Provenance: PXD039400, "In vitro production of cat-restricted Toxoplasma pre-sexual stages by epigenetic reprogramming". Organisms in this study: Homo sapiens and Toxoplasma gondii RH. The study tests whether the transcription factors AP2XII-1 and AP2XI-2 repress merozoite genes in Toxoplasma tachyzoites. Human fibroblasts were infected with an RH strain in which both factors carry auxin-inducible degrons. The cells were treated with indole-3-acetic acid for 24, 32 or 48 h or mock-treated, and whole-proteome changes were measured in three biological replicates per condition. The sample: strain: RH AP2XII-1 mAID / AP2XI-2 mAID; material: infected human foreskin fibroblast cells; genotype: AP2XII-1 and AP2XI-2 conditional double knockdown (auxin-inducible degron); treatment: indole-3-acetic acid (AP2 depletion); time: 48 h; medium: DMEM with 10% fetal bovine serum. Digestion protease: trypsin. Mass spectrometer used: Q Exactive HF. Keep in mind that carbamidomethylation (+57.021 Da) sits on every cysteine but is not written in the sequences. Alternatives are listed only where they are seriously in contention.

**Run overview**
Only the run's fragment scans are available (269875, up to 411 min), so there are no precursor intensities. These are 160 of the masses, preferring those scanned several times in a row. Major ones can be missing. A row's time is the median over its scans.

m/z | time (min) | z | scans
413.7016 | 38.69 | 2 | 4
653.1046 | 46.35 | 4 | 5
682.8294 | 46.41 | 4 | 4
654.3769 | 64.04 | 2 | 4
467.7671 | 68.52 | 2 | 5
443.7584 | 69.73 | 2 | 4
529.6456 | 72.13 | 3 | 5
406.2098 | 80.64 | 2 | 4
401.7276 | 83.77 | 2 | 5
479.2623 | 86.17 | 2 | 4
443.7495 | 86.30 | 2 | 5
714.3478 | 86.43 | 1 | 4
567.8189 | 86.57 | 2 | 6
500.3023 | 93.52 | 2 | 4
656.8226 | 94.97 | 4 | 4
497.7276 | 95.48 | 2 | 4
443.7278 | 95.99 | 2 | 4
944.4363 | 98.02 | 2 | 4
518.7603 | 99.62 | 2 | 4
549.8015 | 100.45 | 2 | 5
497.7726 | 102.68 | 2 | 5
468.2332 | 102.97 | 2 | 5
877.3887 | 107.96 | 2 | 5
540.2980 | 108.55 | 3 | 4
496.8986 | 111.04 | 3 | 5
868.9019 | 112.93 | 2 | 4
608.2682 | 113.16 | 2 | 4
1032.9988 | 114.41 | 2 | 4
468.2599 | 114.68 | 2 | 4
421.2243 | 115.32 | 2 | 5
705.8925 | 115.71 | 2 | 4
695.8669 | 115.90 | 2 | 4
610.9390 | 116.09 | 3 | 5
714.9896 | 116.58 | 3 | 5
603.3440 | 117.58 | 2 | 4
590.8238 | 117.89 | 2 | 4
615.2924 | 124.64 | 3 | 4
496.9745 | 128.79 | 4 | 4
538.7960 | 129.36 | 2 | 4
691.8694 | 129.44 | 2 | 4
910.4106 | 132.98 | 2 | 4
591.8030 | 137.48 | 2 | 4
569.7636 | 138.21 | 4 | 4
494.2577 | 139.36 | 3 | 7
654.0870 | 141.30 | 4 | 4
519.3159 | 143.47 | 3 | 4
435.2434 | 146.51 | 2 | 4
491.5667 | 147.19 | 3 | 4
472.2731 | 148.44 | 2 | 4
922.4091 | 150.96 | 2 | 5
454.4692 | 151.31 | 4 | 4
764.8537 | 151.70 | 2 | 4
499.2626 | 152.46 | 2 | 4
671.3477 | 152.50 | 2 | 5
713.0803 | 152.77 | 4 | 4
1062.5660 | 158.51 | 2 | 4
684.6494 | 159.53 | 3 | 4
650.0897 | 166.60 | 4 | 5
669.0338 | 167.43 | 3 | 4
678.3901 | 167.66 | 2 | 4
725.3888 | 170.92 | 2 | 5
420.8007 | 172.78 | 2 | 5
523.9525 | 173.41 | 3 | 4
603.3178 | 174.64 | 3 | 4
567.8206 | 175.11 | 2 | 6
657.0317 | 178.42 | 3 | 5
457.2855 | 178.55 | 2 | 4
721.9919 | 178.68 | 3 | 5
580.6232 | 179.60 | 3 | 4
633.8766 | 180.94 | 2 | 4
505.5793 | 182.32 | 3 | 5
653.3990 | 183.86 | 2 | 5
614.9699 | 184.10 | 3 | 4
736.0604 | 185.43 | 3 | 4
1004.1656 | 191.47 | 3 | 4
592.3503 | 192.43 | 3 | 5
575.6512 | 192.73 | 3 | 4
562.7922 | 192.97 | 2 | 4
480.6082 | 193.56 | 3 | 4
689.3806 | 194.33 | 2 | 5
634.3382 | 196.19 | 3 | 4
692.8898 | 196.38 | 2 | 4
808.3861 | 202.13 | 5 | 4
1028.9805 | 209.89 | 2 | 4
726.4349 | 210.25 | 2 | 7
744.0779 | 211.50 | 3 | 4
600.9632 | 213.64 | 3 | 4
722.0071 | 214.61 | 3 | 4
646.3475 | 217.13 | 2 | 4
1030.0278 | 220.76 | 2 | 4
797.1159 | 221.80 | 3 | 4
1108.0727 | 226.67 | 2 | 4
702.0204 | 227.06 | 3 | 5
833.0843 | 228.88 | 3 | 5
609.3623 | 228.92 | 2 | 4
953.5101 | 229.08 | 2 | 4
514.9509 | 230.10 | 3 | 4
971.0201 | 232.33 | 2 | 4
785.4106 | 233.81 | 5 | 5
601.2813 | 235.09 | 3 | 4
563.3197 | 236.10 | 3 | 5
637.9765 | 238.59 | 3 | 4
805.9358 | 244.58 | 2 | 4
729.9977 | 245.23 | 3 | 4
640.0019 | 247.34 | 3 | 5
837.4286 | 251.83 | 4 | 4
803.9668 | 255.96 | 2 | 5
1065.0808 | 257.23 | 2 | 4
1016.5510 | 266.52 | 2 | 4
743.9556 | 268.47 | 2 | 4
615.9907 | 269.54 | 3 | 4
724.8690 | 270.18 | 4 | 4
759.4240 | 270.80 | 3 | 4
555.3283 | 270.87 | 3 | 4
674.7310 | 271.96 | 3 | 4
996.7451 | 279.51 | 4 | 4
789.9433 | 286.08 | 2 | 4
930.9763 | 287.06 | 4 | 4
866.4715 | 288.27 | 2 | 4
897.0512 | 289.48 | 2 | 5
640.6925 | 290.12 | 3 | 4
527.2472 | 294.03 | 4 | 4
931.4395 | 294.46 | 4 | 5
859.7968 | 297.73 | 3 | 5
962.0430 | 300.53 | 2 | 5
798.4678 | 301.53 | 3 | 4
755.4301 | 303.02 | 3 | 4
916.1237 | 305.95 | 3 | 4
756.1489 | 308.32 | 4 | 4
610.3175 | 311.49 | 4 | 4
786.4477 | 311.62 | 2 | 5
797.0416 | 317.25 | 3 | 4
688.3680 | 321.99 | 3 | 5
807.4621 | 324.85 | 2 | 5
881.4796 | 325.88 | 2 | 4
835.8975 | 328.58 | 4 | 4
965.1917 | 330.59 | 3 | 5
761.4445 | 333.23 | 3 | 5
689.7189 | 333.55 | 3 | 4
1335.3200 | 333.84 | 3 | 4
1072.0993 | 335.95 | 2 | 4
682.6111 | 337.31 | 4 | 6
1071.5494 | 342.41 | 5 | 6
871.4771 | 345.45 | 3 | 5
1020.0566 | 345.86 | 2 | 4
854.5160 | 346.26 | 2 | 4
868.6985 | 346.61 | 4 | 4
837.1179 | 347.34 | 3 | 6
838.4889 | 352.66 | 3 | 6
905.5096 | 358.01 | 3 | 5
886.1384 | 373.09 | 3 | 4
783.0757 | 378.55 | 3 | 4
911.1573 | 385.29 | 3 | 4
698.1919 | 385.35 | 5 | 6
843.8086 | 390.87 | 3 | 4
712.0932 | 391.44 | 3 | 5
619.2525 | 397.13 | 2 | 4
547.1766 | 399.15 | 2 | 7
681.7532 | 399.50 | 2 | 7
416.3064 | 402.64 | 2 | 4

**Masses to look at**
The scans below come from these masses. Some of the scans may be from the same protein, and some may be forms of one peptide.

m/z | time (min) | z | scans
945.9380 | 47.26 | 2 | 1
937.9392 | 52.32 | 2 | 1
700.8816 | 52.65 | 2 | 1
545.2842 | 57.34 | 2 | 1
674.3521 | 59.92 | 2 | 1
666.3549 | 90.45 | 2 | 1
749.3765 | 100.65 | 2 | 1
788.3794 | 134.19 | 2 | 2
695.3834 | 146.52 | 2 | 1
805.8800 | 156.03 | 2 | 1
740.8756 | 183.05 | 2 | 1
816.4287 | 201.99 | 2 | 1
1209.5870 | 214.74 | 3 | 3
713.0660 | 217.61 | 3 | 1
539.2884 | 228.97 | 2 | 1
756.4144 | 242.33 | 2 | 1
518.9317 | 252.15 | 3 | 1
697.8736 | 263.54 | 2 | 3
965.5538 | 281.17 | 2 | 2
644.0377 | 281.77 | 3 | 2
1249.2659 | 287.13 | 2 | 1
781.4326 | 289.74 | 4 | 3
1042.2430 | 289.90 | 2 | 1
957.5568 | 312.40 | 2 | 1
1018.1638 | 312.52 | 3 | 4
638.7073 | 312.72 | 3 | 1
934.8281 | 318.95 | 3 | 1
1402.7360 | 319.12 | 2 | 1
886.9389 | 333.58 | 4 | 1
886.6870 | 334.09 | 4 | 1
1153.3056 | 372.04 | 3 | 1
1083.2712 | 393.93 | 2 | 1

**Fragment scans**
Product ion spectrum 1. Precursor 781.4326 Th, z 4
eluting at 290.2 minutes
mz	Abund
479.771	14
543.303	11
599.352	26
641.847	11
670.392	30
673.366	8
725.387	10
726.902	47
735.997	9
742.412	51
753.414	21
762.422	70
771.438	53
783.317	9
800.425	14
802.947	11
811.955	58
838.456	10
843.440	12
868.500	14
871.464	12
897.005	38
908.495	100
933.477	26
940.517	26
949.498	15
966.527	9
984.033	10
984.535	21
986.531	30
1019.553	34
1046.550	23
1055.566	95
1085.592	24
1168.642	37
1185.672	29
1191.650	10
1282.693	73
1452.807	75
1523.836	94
Assigned peaks: 599.352 -> y5, 670.392 -> y6, 771.438 -> y7, 908.495 -> y8, 1055.566 -> y9, 1168.642 -> y10, 1282.693 -> y11, 641.847 -> y11^2, 1452.807 -> y13, 726.902 -> y13^2, 1523.836 -> y14, 762.422 -> y14^2, 811.955 -> y15^2, 868.500 -> y16^2, 897.005 -> y17^2, 940.517 -> y18^2, 984.033 -> y19^2, 1019.553 -> y20^2, 742.412 -> b7, 986.531 -> b9, 1085.592 -> b10, 543.303 -> b10^2, 753.414 -> y7-H2O, 802.947 -> y15-H2O^2, 725.387 -> b7-NH3, 984.535 -> y19^2 13C
Possible identities: {"TAIVDKNPFVASSGLVAGINLFHTAPEVVR": 0.99}

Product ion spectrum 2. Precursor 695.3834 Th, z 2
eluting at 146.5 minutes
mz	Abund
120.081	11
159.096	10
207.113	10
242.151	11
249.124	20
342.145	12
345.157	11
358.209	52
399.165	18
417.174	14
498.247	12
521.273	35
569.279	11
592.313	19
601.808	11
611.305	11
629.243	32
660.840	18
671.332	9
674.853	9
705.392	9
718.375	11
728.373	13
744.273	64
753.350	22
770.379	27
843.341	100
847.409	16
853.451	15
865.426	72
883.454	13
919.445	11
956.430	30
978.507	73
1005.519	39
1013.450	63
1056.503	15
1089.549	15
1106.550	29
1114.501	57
Assigned peaks: 358.209 -> y3, 521.273 -> y4, 592.313 -> y5, 705.392 -> y6, 865.426 -> y7, 978.507 -> y8, 1089.549 -> y9-NH3, 601.808 -> y10-NH3^2, 345.157 -> int(CLA)
Possible identities: {"AVLQLCLAYPNK": 0.99}

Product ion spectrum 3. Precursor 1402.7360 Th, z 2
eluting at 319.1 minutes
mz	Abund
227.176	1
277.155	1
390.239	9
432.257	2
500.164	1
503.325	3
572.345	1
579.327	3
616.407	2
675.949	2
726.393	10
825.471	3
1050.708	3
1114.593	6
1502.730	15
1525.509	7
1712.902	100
Assigned peaks: 432.257 -> y4, 579.327 -> y5, 726.393 -> y6, 825.471 -> y7, 1114.593 -> y10, 1502.730 -> y14, 1712.902 -> y16, 227.176 -> b2, 390.239 -> b3, 503.325 -> b4, 616.407 -> b5, 277.155 -> int(LY)
Possible identities: {"ILYLLSSNADPLTSAETSTVFFGVTR picked at isotope +2": 0.80, "ILYLLSSN(deam)ADPLTSAETSTVFFGVTR picked at isotope +1": 0.10}
The 1 Da shift has two readings: isotope or deamidation.

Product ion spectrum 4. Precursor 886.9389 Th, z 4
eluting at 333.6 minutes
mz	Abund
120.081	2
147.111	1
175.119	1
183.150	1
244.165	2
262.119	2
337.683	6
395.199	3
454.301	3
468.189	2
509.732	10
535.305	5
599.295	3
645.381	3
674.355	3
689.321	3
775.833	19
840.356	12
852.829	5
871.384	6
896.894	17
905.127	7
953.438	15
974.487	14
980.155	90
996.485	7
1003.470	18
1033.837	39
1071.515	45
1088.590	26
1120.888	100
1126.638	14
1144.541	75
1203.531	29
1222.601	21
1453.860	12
Assigned peaks: 175.119 -> y1, 674.355 -> y5, 337.683 -> y5^2, 395.199 -> y6^2, 509.732 -> y8^2, 775.833 -> y13^2, 840.356 -> y14^2, 896.894 -> y15^2, 953.438 -> y16^2, 980.155 -> y25^3, 1071.515 -> y27^3, 120.081 -> imm F
Possible identities: {"IAFNCPELRPDILVLLEGCLSDNDDEVRDR picked at isotope +1": 0.85, "something else": 0.15}

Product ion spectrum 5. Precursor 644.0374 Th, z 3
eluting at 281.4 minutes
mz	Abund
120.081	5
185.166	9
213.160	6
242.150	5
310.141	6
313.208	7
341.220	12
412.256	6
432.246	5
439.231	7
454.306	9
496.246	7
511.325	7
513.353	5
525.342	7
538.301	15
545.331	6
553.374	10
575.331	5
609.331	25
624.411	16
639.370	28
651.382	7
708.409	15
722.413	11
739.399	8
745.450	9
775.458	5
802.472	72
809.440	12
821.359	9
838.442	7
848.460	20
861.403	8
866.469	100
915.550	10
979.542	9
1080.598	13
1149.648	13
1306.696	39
Assigned peaks: 496.246 -> y4, 609.331 -> y5, 722.413 -> y6, 809.440 -> y7, 866.469 -> y8, 979.542 -> y9, 1080.598 -> y10, 1306.696 -> y12, 213.160 -> b2, 341.220 -> b4, 454.306 -> b5, 553.374 -> b6, 624.411 -> b7, 432.246 -> y4-CH4SO, 545.331 -> y5-CH4SO, 745.450 -> y7-CH4SO, 802.472 -> y8-CH4SO, 848.460 -> y8-H2O, 915.550 -> y9-CH4SO, 185.166 -> a2, 242.150 -> int(LAG)
Possible identities: {"VLAGLVAPETLGSLLM(ox)TTK": 0.99}

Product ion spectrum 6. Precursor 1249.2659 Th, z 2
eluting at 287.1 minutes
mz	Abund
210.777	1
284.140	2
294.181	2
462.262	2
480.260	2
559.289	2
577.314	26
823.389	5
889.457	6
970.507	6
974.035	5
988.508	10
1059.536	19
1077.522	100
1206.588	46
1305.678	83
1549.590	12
Assigned peaks: none
Possible identities: unknown

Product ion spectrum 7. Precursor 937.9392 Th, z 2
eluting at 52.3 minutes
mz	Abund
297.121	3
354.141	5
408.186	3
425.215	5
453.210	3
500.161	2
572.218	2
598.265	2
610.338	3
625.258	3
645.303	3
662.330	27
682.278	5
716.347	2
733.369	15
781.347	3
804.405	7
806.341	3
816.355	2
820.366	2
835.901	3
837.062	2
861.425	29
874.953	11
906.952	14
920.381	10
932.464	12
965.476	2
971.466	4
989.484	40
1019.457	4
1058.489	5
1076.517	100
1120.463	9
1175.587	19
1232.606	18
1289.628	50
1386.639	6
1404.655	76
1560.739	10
Assigned peaks: 662.330 -> y6, 733.369 -> y7, 804.405 -> y8, 861.425 -> y9, 932.464 -> y10, 989.484 -> y11, 1076.517 -> y12, 1175.587 -> y13, 1232.606 -> y14, 1289.628 -> y15, 1404.655 -> y16, 1560.739 -> y18, 645.303 -> y6-NH3, 716.347 -> y7-NH3, 971.466 -> y11-H2O, 1386.639 -> y16-H2O, 835.901 -> y19-H2O^2, 297.121 -> b3-H2O, 354.141 -> b4-H2O, 453.210 -> b5-H2O, 625.258 -> b7-H2O, 682.278 -> b8-H2O, 781.347 -> b9-H2O
Possible identities: {"EGQGVDGGVSGAGAAPTAMSR": 0.99}

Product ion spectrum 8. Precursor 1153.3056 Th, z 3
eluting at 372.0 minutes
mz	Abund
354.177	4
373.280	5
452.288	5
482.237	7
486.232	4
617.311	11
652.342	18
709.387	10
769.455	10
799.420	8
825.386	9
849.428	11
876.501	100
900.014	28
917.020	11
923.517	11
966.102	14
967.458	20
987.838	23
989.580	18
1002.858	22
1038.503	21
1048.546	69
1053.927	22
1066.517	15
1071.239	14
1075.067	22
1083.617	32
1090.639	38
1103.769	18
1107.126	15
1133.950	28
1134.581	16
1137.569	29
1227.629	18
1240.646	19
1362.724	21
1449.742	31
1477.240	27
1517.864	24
Assigned peaks: 373.280 -> y3, 876.501 -> y7, 989.580 -> y8, 1090.639 -> y9, 1517.864 -> y13, 900.014 -> y16^2, 652.342 -> b7, 967.458 -> b9, 1038.503 -> b10, 1137.569 -> b11, 1449.742 -> b15, 354.177 -> int(PQQ), 452.288 -> int(PALGL), 482.237 -> int(PQQGA), 486.232 -> int(PW(diox)AV), 617.311 -> int(PCFVL)
Possible identities: {"VAPQQGAPW(diox)AVVGGVPIPALGLEQTLPCFVLLK": 0.40, "something else": 0.60}

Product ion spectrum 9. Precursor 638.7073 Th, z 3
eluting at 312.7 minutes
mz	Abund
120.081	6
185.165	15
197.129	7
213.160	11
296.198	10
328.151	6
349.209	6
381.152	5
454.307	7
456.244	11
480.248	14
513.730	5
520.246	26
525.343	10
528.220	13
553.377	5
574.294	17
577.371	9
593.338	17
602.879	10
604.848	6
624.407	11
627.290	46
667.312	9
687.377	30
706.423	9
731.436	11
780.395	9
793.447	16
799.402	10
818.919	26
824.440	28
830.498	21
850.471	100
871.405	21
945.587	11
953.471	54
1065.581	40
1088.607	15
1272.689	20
Relative to scan 5, the neutral mass is about 15.99 Da lighter. The peaks in common include that scan's b2, b5, b6 and b7. Moved by the same mass: scan 5's y4 to 480.248, y5 to 593.338, y6 to 706.423, y7 to 793.447, y8 to 850.471.
Assigned peaks: 349.209 -> y3, 480.248 -> y4, 593.338 -> y5, 706.423 -> y6, 793.447 -> y7, 850.471 -> y8, 213.160 -> b2, 454.307 -> b5, 553.377 -> b6, 624.407 -> b7, 1272.689 -> y12-H2O, 185.165 -> a2, 328.151 -> int(PET)
Possible identities: {"VLAGLVAPETLGSLLMTTK": 0.99}
Probable co-eluting peptide: NHEFVPFPLVESIAALK, charge 3, m/z 637.69; its peaks: 381.152 -> b3, 528.220 -> b4, 627.290 -> b5, 731.436 -> y7, 830.498 -> y8

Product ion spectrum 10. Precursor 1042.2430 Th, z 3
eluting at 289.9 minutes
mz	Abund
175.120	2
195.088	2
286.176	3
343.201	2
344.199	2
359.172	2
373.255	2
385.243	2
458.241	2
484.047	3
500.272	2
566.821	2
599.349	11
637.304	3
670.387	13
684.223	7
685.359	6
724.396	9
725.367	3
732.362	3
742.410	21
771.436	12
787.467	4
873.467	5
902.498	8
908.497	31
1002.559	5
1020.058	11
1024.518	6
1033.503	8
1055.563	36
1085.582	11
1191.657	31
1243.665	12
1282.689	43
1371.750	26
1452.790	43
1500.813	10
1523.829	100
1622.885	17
Assigned peaks: 175.120 -> y1, 373.255 -> y3, 599.349 -> y5, 670.387 -> y6, 771.436 -> y7, 908.497 -> y8, 1055.563 -> y9, 1282.689 -> y11, 1452.790 -> y13, 1523.829 -> y14, 1622.885 -> y15, 286.176 -> b3, 385.243 -> b4, 500.272 -> b5, 742.410 -> b7, 1085.582 -> b10, 1243.665 -> b12, 1500.813 -> b15, 724.396 -> b7-H2O, 685.359 -> b14-H2O^2, 344.199 -> int(PFV), 359.172 -> int(NPF), 458.241 -> int(NPFV)
Possible identities: {"TAIVDKNPFVASSGLVAGINLFHTAPEVVR picked at isotope +2": 0.99}

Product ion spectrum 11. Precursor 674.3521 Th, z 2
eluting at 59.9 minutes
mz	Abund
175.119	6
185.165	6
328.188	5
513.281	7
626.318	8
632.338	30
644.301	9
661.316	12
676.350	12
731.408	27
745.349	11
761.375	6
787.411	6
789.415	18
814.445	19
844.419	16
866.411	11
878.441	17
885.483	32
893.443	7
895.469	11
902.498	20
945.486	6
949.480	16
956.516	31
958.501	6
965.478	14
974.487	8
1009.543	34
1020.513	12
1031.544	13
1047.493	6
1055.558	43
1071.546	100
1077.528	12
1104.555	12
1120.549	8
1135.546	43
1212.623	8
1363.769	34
Assigned peaks: 175.119 -> y1, 632.338 -> y5, 731.408 -> y6, 878.441 -> y7, 949.480 -> y8, 1020.513 -> y9, 1135.546 -> y10, 328.188 -> b3, 814.445 -> y7-CH4SO, 885.483 -> y8-CH4SO, 956.516 -> y9-CH4SO, 1071.546 -> y10-CH4SO, 185.165 -> a2
Possible identities: {"IVDAAM(ox)VSQIER": 0.99}

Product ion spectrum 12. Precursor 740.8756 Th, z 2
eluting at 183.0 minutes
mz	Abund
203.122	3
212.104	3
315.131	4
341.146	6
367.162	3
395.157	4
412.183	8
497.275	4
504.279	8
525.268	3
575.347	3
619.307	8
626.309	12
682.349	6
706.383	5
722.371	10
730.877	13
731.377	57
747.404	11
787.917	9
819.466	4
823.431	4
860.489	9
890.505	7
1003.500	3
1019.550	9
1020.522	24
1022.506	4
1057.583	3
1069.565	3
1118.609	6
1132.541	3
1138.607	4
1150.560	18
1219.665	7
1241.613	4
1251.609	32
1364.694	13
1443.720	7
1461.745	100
Assigned peaks: 575.347 -> y5, 706.383 -> y6, 819.466 -> y7, 890.505 -> y8, 1019.550 -> y9, 1118.609 -> y10, 1219.665 -> y11
Possible identities: {"TCTVEALMTVVEK": 0.90}

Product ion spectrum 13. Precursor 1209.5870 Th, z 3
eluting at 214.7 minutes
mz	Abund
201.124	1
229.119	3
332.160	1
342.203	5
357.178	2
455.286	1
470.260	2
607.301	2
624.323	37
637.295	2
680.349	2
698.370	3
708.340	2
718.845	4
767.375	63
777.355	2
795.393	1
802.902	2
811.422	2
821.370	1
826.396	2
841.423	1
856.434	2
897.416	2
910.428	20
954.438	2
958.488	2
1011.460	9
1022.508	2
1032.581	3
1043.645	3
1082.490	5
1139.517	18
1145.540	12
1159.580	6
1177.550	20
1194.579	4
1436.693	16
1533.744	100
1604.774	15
Assigned peaks: 624.323 -> y5, 897.416 -> y8, 954.438 -> y9, 1011.460 -> y10, 1082.490 -> y11, 1139.517 -> y12, 1436.693 -> y15, 718.845 -> y15^2, 1533.744 -> y16, 767.375 -> y16^2, 1604.774 -> y17, 802.902 -> y17^2, 229.119 -> b2, 342.203 -> b3, 455.286 -> b4, 698.370 -> b6, 607.301 -> y5-NH3, 201.124 -> a2, 332.160 -> int(PAY), 357.178 -> int(LQD), 470.260 -> int(LLQD), 637.295 -> int(PAYAYA)
Possible identities: {"DLLLQDLSAGDASSPAYAYAAPPSLGAGGASDPSHQR": 0.90}

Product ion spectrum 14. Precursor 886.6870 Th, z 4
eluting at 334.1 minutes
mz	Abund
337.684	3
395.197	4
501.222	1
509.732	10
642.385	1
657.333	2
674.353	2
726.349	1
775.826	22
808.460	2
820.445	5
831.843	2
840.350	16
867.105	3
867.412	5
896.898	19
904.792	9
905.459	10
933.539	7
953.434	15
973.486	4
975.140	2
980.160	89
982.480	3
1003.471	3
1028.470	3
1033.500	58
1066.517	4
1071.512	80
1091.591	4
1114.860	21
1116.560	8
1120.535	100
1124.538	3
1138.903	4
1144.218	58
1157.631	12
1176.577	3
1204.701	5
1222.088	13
Assigned peaks: 674.353 -> y5, 337.684 -> y5^2, 395.197 -> y6^2, 509.732 -> y8^2, 775.826 -> y13^2, 840.350 -> y14^2, 896.898 -> y15^2, 953.434 -> y16^2, 1222.088 -> y21^2, 867.105 -> y22^3, 904.792 -> y23^3, 980.160 -> y25^3, 1033.500 -> y26^3, 1071.512 -> y27^3, 1120.535 -> y28^3, 1144.218 -> y29^3, 657.333 -> y5-NH3, 501.222 -> y8-NH3^2, 831.843 -> y14-NH3^2
Possible identities: {"IAFNCPELRPDILVLLEGCLSDNDDEVRDR": 0.99}

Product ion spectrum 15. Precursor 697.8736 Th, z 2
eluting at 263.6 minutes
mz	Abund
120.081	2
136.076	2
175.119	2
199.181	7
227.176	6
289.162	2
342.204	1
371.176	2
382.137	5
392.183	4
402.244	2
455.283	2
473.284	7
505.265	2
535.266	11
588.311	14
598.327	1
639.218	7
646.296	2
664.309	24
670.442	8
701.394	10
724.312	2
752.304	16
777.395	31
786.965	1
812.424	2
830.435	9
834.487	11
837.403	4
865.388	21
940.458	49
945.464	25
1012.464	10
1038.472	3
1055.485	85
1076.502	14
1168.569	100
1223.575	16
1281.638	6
Assigned peaks: 175.119 -> y1, 535.266 -> y4, 664.309 -> y5, 777.395 -> y6, 940.458 -> y7, 1055.485 -> y8, 1168.569 -> y9, 227.176 -> b2, 455.283 -> b4, 646.296 -> y5-H2O, 199.181 -> a2, 342.204 -> int(LLD), 392.183 -> int(LDY), 505.265 -> int(LLDY), 136.076 -> imm Y
Possible identities: {"LLLDYLESCLR": 0.99}
Probable co-eluting peptide: DHEPCIIFMDEIDAIGGR, charge 3, m/z 696.66; its peaks: 289.162 -> y3, 382.137 -> b3, 402.244 -> y4, 473.284 -> y5, 588.311 -> y6, 639.218 -> b5, 701.394 -> y7, 752.304 -> b6, 830.435 -> y8, 865.388 -> b7, 945.464 -> y9, 1012.464 -> b8, 1076.502 -> y10, 1223.575 -> y11

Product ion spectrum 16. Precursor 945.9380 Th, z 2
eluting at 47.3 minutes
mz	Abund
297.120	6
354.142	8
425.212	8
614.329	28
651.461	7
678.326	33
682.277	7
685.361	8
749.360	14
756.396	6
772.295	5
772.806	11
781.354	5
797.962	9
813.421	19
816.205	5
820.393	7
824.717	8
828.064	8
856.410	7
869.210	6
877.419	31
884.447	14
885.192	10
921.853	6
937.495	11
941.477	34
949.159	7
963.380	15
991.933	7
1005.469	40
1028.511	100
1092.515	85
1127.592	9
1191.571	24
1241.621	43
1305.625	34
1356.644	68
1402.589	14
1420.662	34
Against scan 7, the neutral mass is about 16.00 Da heavier. Shifted by that mass: scan 7's y6 to 678.326, y7 to 749.360, y8 to 820.393, y9 to 877.419, y11 to 1005.469.
Assigned peaks: 678.326 -> y6, 749.360 -> y7, 820.393 -> y8, 877.419 -> y9, 1005.469 -> y11, 1092.515 -> y12, 1191.571 -> y13, 1305.625 -> y15, 1420.662 -> y16, 614.329 -> y6-CH4SO, 685.361 -> y7-CH4SO, 756.396 -> y8-CH4SO, 813.421 -> y9-CH4SO, 941.477 -> y11-CH4SO, 1028.511 -> y12-CH4SO, 1241.621 -> y15-CH4SO, 1356.644 -> y16-CH4SO, 297.120 -> b3-H2O, 354.142 -> b4-H2O, 682.277 -> b8-H2O, 781.354 -> b9-H2O
Possible identities: {"EGQGVDGGVSGAGAAPTAM(ox)SR": 0.90}

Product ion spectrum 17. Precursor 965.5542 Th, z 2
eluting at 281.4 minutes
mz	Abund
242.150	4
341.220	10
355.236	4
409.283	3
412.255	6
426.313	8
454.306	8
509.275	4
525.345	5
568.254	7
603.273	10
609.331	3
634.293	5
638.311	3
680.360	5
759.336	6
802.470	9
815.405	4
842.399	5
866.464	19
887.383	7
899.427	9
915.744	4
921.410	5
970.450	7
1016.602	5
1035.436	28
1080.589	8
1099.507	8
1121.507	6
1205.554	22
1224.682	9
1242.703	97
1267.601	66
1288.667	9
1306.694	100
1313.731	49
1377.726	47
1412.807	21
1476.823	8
Same neutral mass as scan 5, in a different charge state and at about the same time. The peaks in common include that scan's b4, b5, y5, y8, y10 and y12.
Assigned peaks: 609.331 -> y5, 866.464 -> y8, 1080.589 -> y10, 1306.694 -> y12, 1377.726 -> y13, 1476.823 -> y14, 341.220 -> b4, 454.306 -> b5, 802.470 -> y8-CH4SO, 1016.602 -> y10-CH4SO, 1242.703 -> y12-CH4SO, 1288.667 -> y12-H2O, 1313.731 -> y13-CH4SO, 680.360 -> y13-H2O^2, 1412.807 -> y14-CH4SO, 242.150 -> int(LAG), 355.236 -> int(LAGL)
Possible identities: {"VLAGLVAPETLGSLLM(ox)TTK": 0.90}
Probable co-eluting peptide: NM(ox)ITGTSQADVALLVVPAEAGGFEGAFSK, charge 3, m/z 966.15; its peaks: 509.275 -> y5, 899.427 -> y9, 1099.507 -> y11, 1205.554 -> b12, 1267.601 -> y13

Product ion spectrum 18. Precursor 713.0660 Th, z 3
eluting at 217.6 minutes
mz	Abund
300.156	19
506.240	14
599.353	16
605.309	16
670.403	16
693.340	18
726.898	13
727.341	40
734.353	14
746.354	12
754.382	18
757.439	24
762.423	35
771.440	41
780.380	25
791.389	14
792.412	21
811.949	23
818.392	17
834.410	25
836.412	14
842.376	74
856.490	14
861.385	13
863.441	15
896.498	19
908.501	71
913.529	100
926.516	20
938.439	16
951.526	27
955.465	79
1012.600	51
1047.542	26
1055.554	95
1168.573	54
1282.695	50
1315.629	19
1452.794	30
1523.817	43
Compared with scan 1, the neutral mass is about 985.53 Da lighter. Recurring here: that scan's y8, y9, y11, y13, y13^2, y14, y14^2 and y15^2.
Assigned peaks: 599.353 -> y5, 771.440 -> y7, 908.501 -> y8, 1055.554 -> y9, 1282.695 -> y11, 1452.794 -> y13, 726.898 -> y13^2, 1523.817 -> y14, 762.423 -> y14^2, 811.949 -> y15^2, 951.526 -> b11-H2O
Possible identities: {"VASSGLVAGINLFHTAPEVVR": 0.90}

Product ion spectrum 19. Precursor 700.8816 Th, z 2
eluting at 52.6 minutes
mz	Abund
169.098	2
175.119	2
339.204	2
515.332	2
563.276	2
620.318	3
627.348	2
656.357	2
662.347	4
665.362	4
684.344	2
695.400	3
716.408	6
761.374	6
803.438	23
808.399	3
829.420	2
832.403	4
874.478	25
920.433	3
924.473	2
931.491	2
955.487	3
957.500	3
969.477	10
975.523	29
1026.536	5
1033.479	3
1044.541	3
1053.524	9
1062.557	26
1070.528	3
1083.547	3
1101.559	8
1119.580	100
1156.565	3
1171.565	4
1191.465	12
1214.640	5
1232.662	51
Assigned peaks: 175.119 -> y1, 515.332 -> y5, 716.408 -> y7, 803.438 -> y8, 874.478 -> y9, 975.523 -> y10, 1062.557 -> y11, 1119.580 -> y12, 1232.662 -> y13, 665.362 -> y14^2, 169.098 -> b2, 339.204 -> b4, 1044.541 -> y11-H2O, 1101.559 -> y12-H2O, 656.357 -> y14-H2O^2
Possible identities: {"APLGSTASSNAVAVR": 0.99}

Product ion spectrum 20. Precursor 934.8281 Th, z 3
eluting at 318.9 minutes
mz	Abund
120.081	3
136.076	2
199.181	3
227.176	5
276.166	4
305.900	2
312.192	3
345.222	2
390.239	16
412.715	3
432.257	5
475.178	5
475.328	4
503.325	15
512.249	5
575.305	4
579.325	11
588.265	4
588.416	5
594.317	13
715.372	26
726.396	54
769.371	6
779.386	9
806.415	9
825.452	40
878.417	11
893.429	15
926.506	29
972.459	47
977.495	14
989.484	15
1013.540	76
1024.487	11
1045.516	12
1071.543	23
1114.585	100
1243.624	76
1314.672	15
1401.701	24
Assigned peaks: 276.166 -> y2, 432.257 -> y4, 579.325 -> y5, 726.396 -> y6, 825.452 -> y7, 926.506 -> y8, 1013.540 -> y9, 1114.585 -> y10, 1243.624 -> y11, 1314.672 -> y12, 1401.701 -> y13, 227.176 -> b2, 390.239 -> b3, 503.325 -> b4, 199.181 -> a2, 475.328 -> a4, 312.192 -> int(PLT), 120.081 -> imm F, 136.076 -> imm Y
Possible identities: {"ILYLLSSNADPLTSAETSTVFFGVTR": 0.99}

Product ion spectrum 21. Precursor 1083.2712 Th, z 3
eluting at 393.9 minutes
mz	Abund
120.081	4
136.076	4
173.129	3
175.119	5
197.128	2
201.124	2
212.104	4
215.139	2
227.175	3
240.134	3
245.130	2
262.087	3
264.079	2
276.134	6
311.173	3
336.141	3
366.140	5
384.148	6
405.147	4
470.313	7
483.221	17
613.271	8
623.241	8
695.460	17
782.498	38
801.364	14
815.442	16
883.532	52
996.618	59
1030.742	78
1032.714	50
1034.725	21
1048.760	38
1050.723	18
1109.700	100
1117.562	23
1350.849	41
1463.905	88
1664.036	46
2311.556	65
Assigned peaks: 175.119 -> y1, 470.313 -> y4, 695.460 -> y6, 782.498 -> y7, 883.532 -> y8, 996.618 -> y9, 1109.700 -> y10, 1350.849 -> y12, 1463.905 -> y13, 1664.036 -> y15, 384.148 -> b5-H2O, 483.221 -> b6-H2O, 173.129 -> int(TV-CO), 197.128 -> int(PV), 201.124 -> int(TV), 215.139 -> int(LT), 227.175 -> int(IL), 276.134 -> int(FQ), 120.081 -> imm F, 136.076 -> imm Y
Possible identities: {"GDAGTVFQSYDLSGALTVLQILLTSPKPVVR picked at isotope +2": 0.90}

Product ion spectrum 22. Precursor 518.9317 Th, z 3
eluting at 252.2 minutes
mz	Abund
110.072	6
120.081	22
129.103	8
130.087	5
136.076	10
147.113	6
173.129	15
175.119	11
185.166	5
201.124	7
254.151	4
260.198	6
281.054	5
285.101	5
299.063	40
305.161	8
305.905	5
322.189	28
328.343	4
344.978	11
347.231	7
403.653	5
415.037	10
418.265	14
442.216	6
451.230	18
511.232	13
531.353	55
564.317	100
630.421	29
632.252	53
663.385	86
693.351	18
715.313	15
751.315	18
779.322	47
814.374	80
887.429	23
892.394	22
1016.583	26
Assigned peaks: 175.119 -> y1, 322.189 -> y2, 451.230 -> y3, 564.317 -> y4, 663.385 -> y5, 285.101 -> b2, 632.252 -> b5, 779.322 -> b6, 305.161 -> y2-NH3, 110.072 -> imm H, 120.081 -> imm F
Possible identities: {"HM(ox)FAEFLVLEFR": 0.99}
Probable co-eluting peptide: LPACSLGDLVLATVK, charge 3, m/z 519.63; its peaks: 147.113 -> y1, 347.231 -> y3, 418.265 -> y4, 442.216 -> b4, 531.353 -> y5, 630.421 -> y6, 814.374 -> b8

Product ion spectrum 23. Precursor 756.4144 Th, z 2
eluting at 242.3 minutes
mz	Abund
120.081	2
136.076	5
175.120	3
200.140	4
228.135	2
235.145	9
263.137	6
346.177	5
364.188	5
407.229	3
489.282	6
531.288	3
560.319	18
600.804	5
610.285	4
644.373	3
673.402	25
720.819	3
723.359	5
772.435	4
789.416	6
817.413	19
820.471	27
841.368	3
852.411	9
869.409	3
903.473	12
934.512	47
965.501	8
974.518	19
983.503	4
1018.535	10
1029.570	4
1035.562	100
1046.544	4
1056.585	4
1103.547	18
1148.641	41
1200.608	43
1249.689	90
Assigned peaks: 175.120 -> y1, 489.282 -> y4, 560.319 -> y5, 673.402 -> y6, 820.471 -> y7, 934.512 -> y8, 1035.562 -> y9, 1148.641 -> y10, 1249.689 -> y11, 263.137 -> b2, 364.188 -> b3, 1018.535 -> y9-NH3, 346.177 -> b3-H2O, 235.145 -> a2, 200.140 -> int(NL-CO), 228.135 -> int(NL), 120.081 -> imm F, 136.076 -> imm Y
Possible identities: {"YVTLTNFLASNLR": 0.99}

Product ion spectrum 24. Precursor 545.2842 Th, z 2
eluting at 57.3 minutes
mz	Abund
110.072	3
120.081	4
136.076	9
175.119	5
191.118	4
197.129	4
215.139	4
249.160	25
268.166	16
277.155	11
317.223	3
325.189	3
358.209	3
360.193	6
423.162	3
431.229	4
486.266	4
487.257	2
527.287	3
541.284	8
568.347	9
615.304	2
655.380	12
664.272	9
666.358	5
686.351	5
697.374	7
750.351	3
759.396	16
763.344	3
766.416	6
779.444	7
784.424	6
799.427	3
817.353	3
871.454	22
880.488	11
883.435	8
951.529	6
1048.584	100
Assigned peaks: 358.209 -> y3, 568.347 -> y5, 655.380 -> y6, 784.424 -> y7, 871.454 -> y8, 766.416 -> y7-H2O, 191.118 -> a2, 120.081 -> imm F
Possible identities: {"AFSESPLNPK": 0.99}

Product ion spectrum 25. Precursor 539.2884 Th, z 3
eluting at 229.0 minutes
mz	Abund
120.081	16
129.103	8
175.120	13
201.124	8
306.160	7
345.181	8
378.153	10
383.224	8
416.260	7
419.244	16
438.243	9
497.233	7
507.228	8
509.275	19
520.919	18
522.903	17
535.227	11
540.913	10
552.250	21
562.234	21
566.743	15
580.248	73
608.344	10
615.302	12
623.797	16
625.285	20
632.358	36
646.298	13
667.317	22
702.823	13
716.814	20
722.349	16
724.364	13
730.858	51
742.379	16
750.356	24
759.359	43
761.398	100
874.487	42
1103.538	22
Assigned peaks: 175.120 -> y1, 306.160 -> y2, 419.244 -> y3, 632.358 -> y5, 761.398 -> y6, 874.487 -> y7, 742.379 -> b7, 497.233 -> b5-H2O, 724.364 -> b7-H2O
Possible identities: {"NTLEGQVLENVLMR": 0.90}

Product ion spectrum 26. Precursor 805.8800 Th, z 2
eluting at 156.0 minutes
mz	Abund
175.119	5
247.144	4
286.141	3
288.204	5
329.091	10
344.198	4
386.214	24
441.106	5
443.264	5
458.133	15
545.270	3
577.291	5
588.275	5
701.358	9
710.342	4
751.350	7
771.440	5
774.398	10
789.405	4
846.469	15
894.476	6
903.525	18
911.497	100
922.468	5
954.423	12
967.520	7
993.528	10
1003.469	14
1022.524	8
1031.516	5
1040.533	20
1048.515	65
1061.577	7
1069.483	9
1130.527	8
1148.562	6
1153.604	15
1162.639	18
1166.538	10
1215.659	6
Assigned peaks: 175.119 -> y1, 386.214 -> y3, 588.275 -> y5, 701.358 -> y6, 911.497 -> y8, 1040.533 -> y9, 329.091 -> b3, 458.133 -> b4, 894.476 -> y8-NH3, 1022.524 -> y9-H2O, 441.106 -> b4-NH3
Possible identities: {"CN(-nh3)AELEPLLSDPNR": 0.70, "something else": 0.30}

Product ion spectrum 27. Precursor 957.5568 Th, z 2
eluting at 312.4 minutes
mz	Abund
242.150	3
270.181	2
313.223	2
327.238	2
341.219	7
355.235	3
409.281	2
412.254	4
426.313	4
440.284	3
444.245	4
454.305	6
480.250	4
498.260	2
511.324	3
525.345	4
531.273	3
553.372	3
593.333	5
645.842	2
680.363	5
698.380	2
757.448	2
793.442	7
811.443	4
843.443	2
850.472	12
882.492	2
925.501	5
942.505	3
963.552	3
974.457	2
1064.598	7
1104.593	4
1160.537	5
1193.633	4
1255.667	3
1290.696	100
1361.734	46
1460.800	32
The same neutral mass as scan 9, at another charge and at about the same time. Shared peaks include scan 9's b5, b6, y4, y5, y7 and y8.
Assigned peaks: 480.250 -> y4, 593.333 -> y5, 793.442 -> y7, 850.472 -> y8, 963.552 -> y9, 1064.598 -> y10, 1193.633 -> y11, 1290.696 -> y12, 645.842 -> y12^2, 1361.734 -> y13, 1460.800 -> y14, 341.219 -> b4, 454.305 -> b5, 553.372 -> b6, 313.223 -> a4, 242.150 -> int(LAG), 270.181 -> int(GLV), 355.235 -> int(LAGL)
Possible identities: {"VLAGLVAPETLGSLLMTTK": 0.98}

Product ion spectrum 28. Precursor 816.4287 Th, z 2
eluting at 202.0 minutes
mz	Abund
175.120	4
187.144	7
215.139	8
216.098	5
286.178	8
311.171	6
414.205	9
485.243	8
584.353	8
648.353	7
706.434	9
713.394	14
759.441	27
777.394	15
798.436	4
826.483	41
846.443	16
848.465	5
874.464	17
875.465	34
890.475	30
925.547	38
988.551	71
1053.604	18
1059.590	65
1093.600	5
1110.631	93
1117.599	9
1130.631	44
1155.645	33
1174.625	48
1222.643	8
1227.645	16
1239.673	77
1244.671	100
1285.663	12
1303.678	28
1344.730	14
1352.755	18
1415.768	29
Against scan 25, the neutral mass is about 16.00 Da heavier. Shared peaks include scan 25's y1. Moved by the same mass: scan 25's y5 to 648.353, y6 to 777.394, y7 to 890.475.
Assigned peaks: 175.120 -> y1, 648.353 -> y5, 777.394 -> y6, 890.475 -> y7, 1117.599 -> y9, 1174.625 -> y10, 1303.678 -> y11, 216.098 -> b2, 584.353 -> y5-CH4SO, 713.394 -> y6-CH4SO, 826.483 -> y7-CH4SO, 925.547 -> y8-CH4SO, 1053.604 -> y9-CH4SO, 1110.631 -> y10-CH4SO, 1239.673 -> y11-CH4SO, 1285.663 -> y11-H2O, 1352.755 -> y12-CH4SO, 311.171 -> b3-H2O
Possible identities: {"NTLEGQVLENVLM(ox)R": 0.99}

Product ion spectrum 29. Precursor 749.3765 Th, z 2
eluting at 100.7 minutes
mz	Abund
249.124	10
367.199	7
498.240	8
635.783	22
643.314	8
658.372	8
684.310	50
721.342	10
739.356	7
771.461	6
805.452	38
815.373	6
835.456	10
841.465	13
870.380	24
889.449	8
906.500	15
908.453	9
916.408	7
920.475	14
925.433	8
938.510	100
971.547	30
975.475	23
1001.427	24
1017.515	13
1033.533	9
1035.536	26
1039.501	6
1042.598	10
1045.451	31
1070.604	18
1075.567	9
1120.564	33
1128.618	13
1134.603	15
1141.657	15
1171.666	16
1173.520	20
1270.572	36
Assigned peaks: 835.456 -> y7, 906.500 -> y8, 1035.536 -> y9, 1134.603 -> y10, 771.461 -> y7-CH4SO, 971.547 -> y9-CH4SO, 1017.515 -> y9-H2O, 1070.604 -> y10-CH4SO
Possible identities: {"TCTVEALM(ox)TVVEK picked at isotope +1": 0.80, "something else": 0.20}

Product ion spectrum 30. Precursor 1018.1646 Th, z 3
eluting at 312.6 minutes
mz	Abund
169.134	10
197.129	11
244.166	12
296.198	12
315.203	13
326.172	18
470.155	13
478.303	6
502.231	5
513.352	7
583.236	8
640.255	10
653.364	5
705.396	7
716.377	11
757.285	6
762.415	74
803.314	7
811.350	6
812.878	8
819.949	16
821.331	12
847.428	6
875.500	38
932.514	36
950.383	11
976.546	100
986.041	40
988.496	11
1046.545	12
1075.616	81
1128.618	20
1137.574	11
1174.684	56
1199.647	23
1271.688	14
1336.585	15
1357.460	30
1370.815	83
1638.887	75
Assigned peaks: 244.166 -> y2, 315.203 -> y3, 705.396 -> y6, 762.415 -> y7, 875.500 -> y8, 976.546 -> y9, 1075.616 -> y10, 1174.684 -> y11, 1370.815 -> y13, 821.331 -> b8, 950.383 -> b9, 470.155 -> b5-H2O, 583.236 -> b6-H2O, 640.255 -> b7-H2O, 803.314 -> b8-H2O, 169.134 -> int(PV-CO), 197.129 -> int(PV), 296.198 -> int(PVV), 326.172 -> int(PVE)
Possible identities: {"EAGDDIGYEDEYPVEPVVVTIGNYIAPK": 0.90}

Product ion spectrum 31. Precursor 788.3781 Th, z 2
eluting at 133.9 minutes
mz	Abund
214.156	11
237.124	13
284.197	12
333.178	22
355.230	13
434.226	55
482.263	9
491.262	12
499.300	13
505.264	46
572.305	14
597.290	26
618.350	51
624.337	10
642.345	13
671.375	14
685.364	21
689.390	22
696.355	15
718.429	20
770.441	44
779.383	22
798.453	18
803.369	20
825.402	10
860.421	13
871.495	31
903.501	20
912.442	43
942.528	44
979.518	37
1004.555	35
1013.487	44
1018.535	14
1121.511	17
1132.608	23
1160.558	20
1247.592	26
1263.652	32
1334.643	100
Assigned peaks: 597.290 -> y5, 696.355 -> y6, 825.402 -> y7, 912.442 -> y8, 1013.487 -> y9, 1160.558 -> y10, 1247.592 -> y11, 1334.643 -> y12, 214.156 -> a2, 779.383 -> precursor-H2O^2
Possible identities: {"QISSFTSEVSDTFK": 0.90}

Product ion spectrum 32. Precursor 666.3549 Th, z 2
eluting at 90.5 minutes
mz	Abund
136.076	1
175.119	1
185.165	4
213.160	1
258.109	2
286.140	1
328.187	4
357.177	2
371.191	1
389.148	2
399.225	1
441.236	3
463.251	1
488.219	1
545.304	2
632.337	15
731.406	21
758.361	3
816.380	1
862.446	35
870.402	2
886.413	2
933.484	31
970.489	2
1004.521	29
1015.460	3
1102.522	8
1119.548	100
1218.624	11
Relative to scan 11, this peptide measures about 15.99 Da lighter. The peaks in common include scan 11's b3, y1, y5 and y6. Shifted by that mass: scan 11's y7 to 862.446, y8 to 933.484, y9 to 1004.521, y10 to 1119.548.
Assigned peaks: 175.119 -> y1, 545.304 -> y4, 632.337 -> y5, 731.406 -> y6, 862.446 -> y7, 933.484 -> y8, 1004.521 -> y9, 1119.548 -> y10, 1218.624 -> y11, 213.160 -> b2, 328.187 -> b3, 399.225 -> b4, 1102.522 -> y10-NH3, 185.165 -> a2, 258.109 -> int(DAA), 286.140 -> int(VDA), 357.177 -> int(VDAA), 371.191 -> int(QIE), 389.148 -> int(DAAM)
Possible identities: {"IVDAAMVSQIER": 0.99}

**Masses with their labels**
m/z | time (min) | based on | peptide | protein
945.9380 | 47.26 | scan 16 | EGQGVDGGVSGAGAAPTAM(ox)SR | Coatomer subunit gamma (B6KDL6)
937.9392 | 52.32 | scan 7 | EGQGVDGGVSGAGAAPTAMSR | Coatomer subunit gamma (B6KDL6)
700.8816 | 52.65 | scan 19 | APLGSTASSNAVAVR | Coatomer subunit gamma (B6KDL6)
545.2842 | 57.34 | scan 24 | AFSESPLNPK | Coatomer subunit gamma (B6KDL6)
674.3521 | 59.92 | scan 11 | IVDAAM(ox)VSQIER | Coatomer subunit gamma (B6KDL6)
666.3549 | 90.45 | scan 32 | IVDAAMVSQIER | Coatomer subunit gamma (B6KDL6)
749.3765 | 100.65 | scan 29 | TCTVEALM(ox)TVVEK picked at isotope +1 (uncertain) | Coatomer subunit gamma (B6KDL6), if the peptide is right
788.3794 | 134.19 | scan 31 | QISSFTSEVSDTFK | Coatomer subunit gamma (B6KDL6)
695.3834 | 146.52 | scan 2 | AVLQLCLAYPNK | Coatomer subunit gamma (B6KDL6)
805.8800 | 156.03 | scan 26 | CN(-nh3)AELEPLLSDPNR (uncertain) | Coatomer subunit gamma (B6KDL6), if the peptide is right
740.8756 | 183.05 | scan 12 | TCTVEALMTVVEK | Coatomer subunit gamma (B6KDL6)
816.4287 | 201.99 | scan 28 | NTLEGQVLENVLM(ox)R | Coatomer subunit gamma (B6KDL6)
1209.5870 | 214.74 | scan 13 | DLLLQDLSAGDASSPAYAYAAPPSLGAGGASDPSHQR | Coatomer subunit gamma (B6KDL6)
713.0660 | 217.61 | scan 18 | VASSGLVAGINLFHTAPEVVR | Coatomer subunit gamma (B6KDL6)
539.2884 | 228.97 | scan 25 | NTLEGQVLENVLMR | Coatomer subunit gamma (B6KDL6)
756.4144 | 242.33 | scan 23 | YVTLTNFLASNLR | Coatomer subunit gamma (B6KDL6)
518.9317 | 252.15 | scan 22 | HM(ox)FAEFLVLEFR | Coatomer subunit gamma (B6KDL6)
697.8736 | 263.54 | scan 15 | LLLDYLESCLR | Coatomer subunit gamma (B6KDL6)
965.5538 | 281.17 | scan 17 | VLAGLVAPETLGSLLM(ox)TTK | Coatomer subunit gamma (B6KDL6)
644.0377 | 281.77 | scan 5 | VLAGLVAPETLGSLLM(ox)TTK | Coatomer subunit gamma (B6KDL6)
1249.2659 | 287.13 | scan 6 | unassigned | -
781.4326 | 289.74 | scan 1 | TAIVDKNPFVASSGLVAGINLFHTAPEVVR | Coatomer subunit gamma (B6KDL6)
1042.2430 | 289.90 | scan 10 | TAIVDKNPFVASSGLVAGINLFHTAPEVVR picked at isotope +2 | Coatomer subunit gamma (B6KDL6)
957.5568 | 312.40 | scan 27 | VLAGLVAPETLGSLLMTTK | Coatomer subunit gamma (B6KDL6)
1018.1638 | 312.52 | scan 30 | EAGDDIGYEDEYPVEPVVVTIGNYIAPK | Coatomer subunit gamma (B6KDL6)
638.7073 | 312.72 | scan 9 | VLAGLVAPETLGSLLMTTK | Coatomer subunit gamma (B6KDL6)
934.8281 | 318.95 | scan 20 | ILYLLSSNADPLTSAETSTVFFGVTR | Coatomer subunit gamma (B6KDL6)
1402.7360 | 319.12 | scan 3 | ILYLLSSNADPLTSAETSTVFFGVTR picked at isotope +2 (uncertain) | Coatomer subunit gamma (B6KDL6)
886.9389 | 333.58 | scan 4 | IAFNCPELRPDILVLLEGCLSDNDDEVRDR picked at isotope +1 | Coatomer subunit gamma (B6KDL6)
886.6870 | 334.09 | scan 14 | IAFNCPELRPDILVLLEGCLSDNDDEVRDR | Coatomer subunit gamma (B6KDL6)
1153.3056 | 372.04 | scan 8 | VAPQQGAPW(diox)AVVGGVPIPALGLEQTLPCFVLLK (only a guess) | Coatomer subunit gamma (B6KDL6), if the peptide is right
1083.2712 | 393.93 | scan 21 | GDAGTVFQSYDLSGALTVLQILLTSPKPVVR picked at isotope +2 | Coatomer subunit gamma (B6KDL6)

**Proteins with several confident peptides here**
- Scans 1, 2, 3, 4, 5, 7, 9, 10, 11, 12, 13, 14, 15, 16, 17, 18, 19, 20, 21, 22, 23, 24, 25, 27, 28, 30, 31 and 32: 19 peptides of Coatomer subunit gamma (BN1205_020600, B6KDL6, Toxoplasma gondii). These scans cover residues 47-56, 65-90, 146-157, 161-190, 255-302, 327-357, 418-431, 437-461, 470-482, 553-582, 735-770, 780-798, 816-827, 830-843 and 905-932 of its 1044 residues. Scans 8, 26 and 29 may belong here too.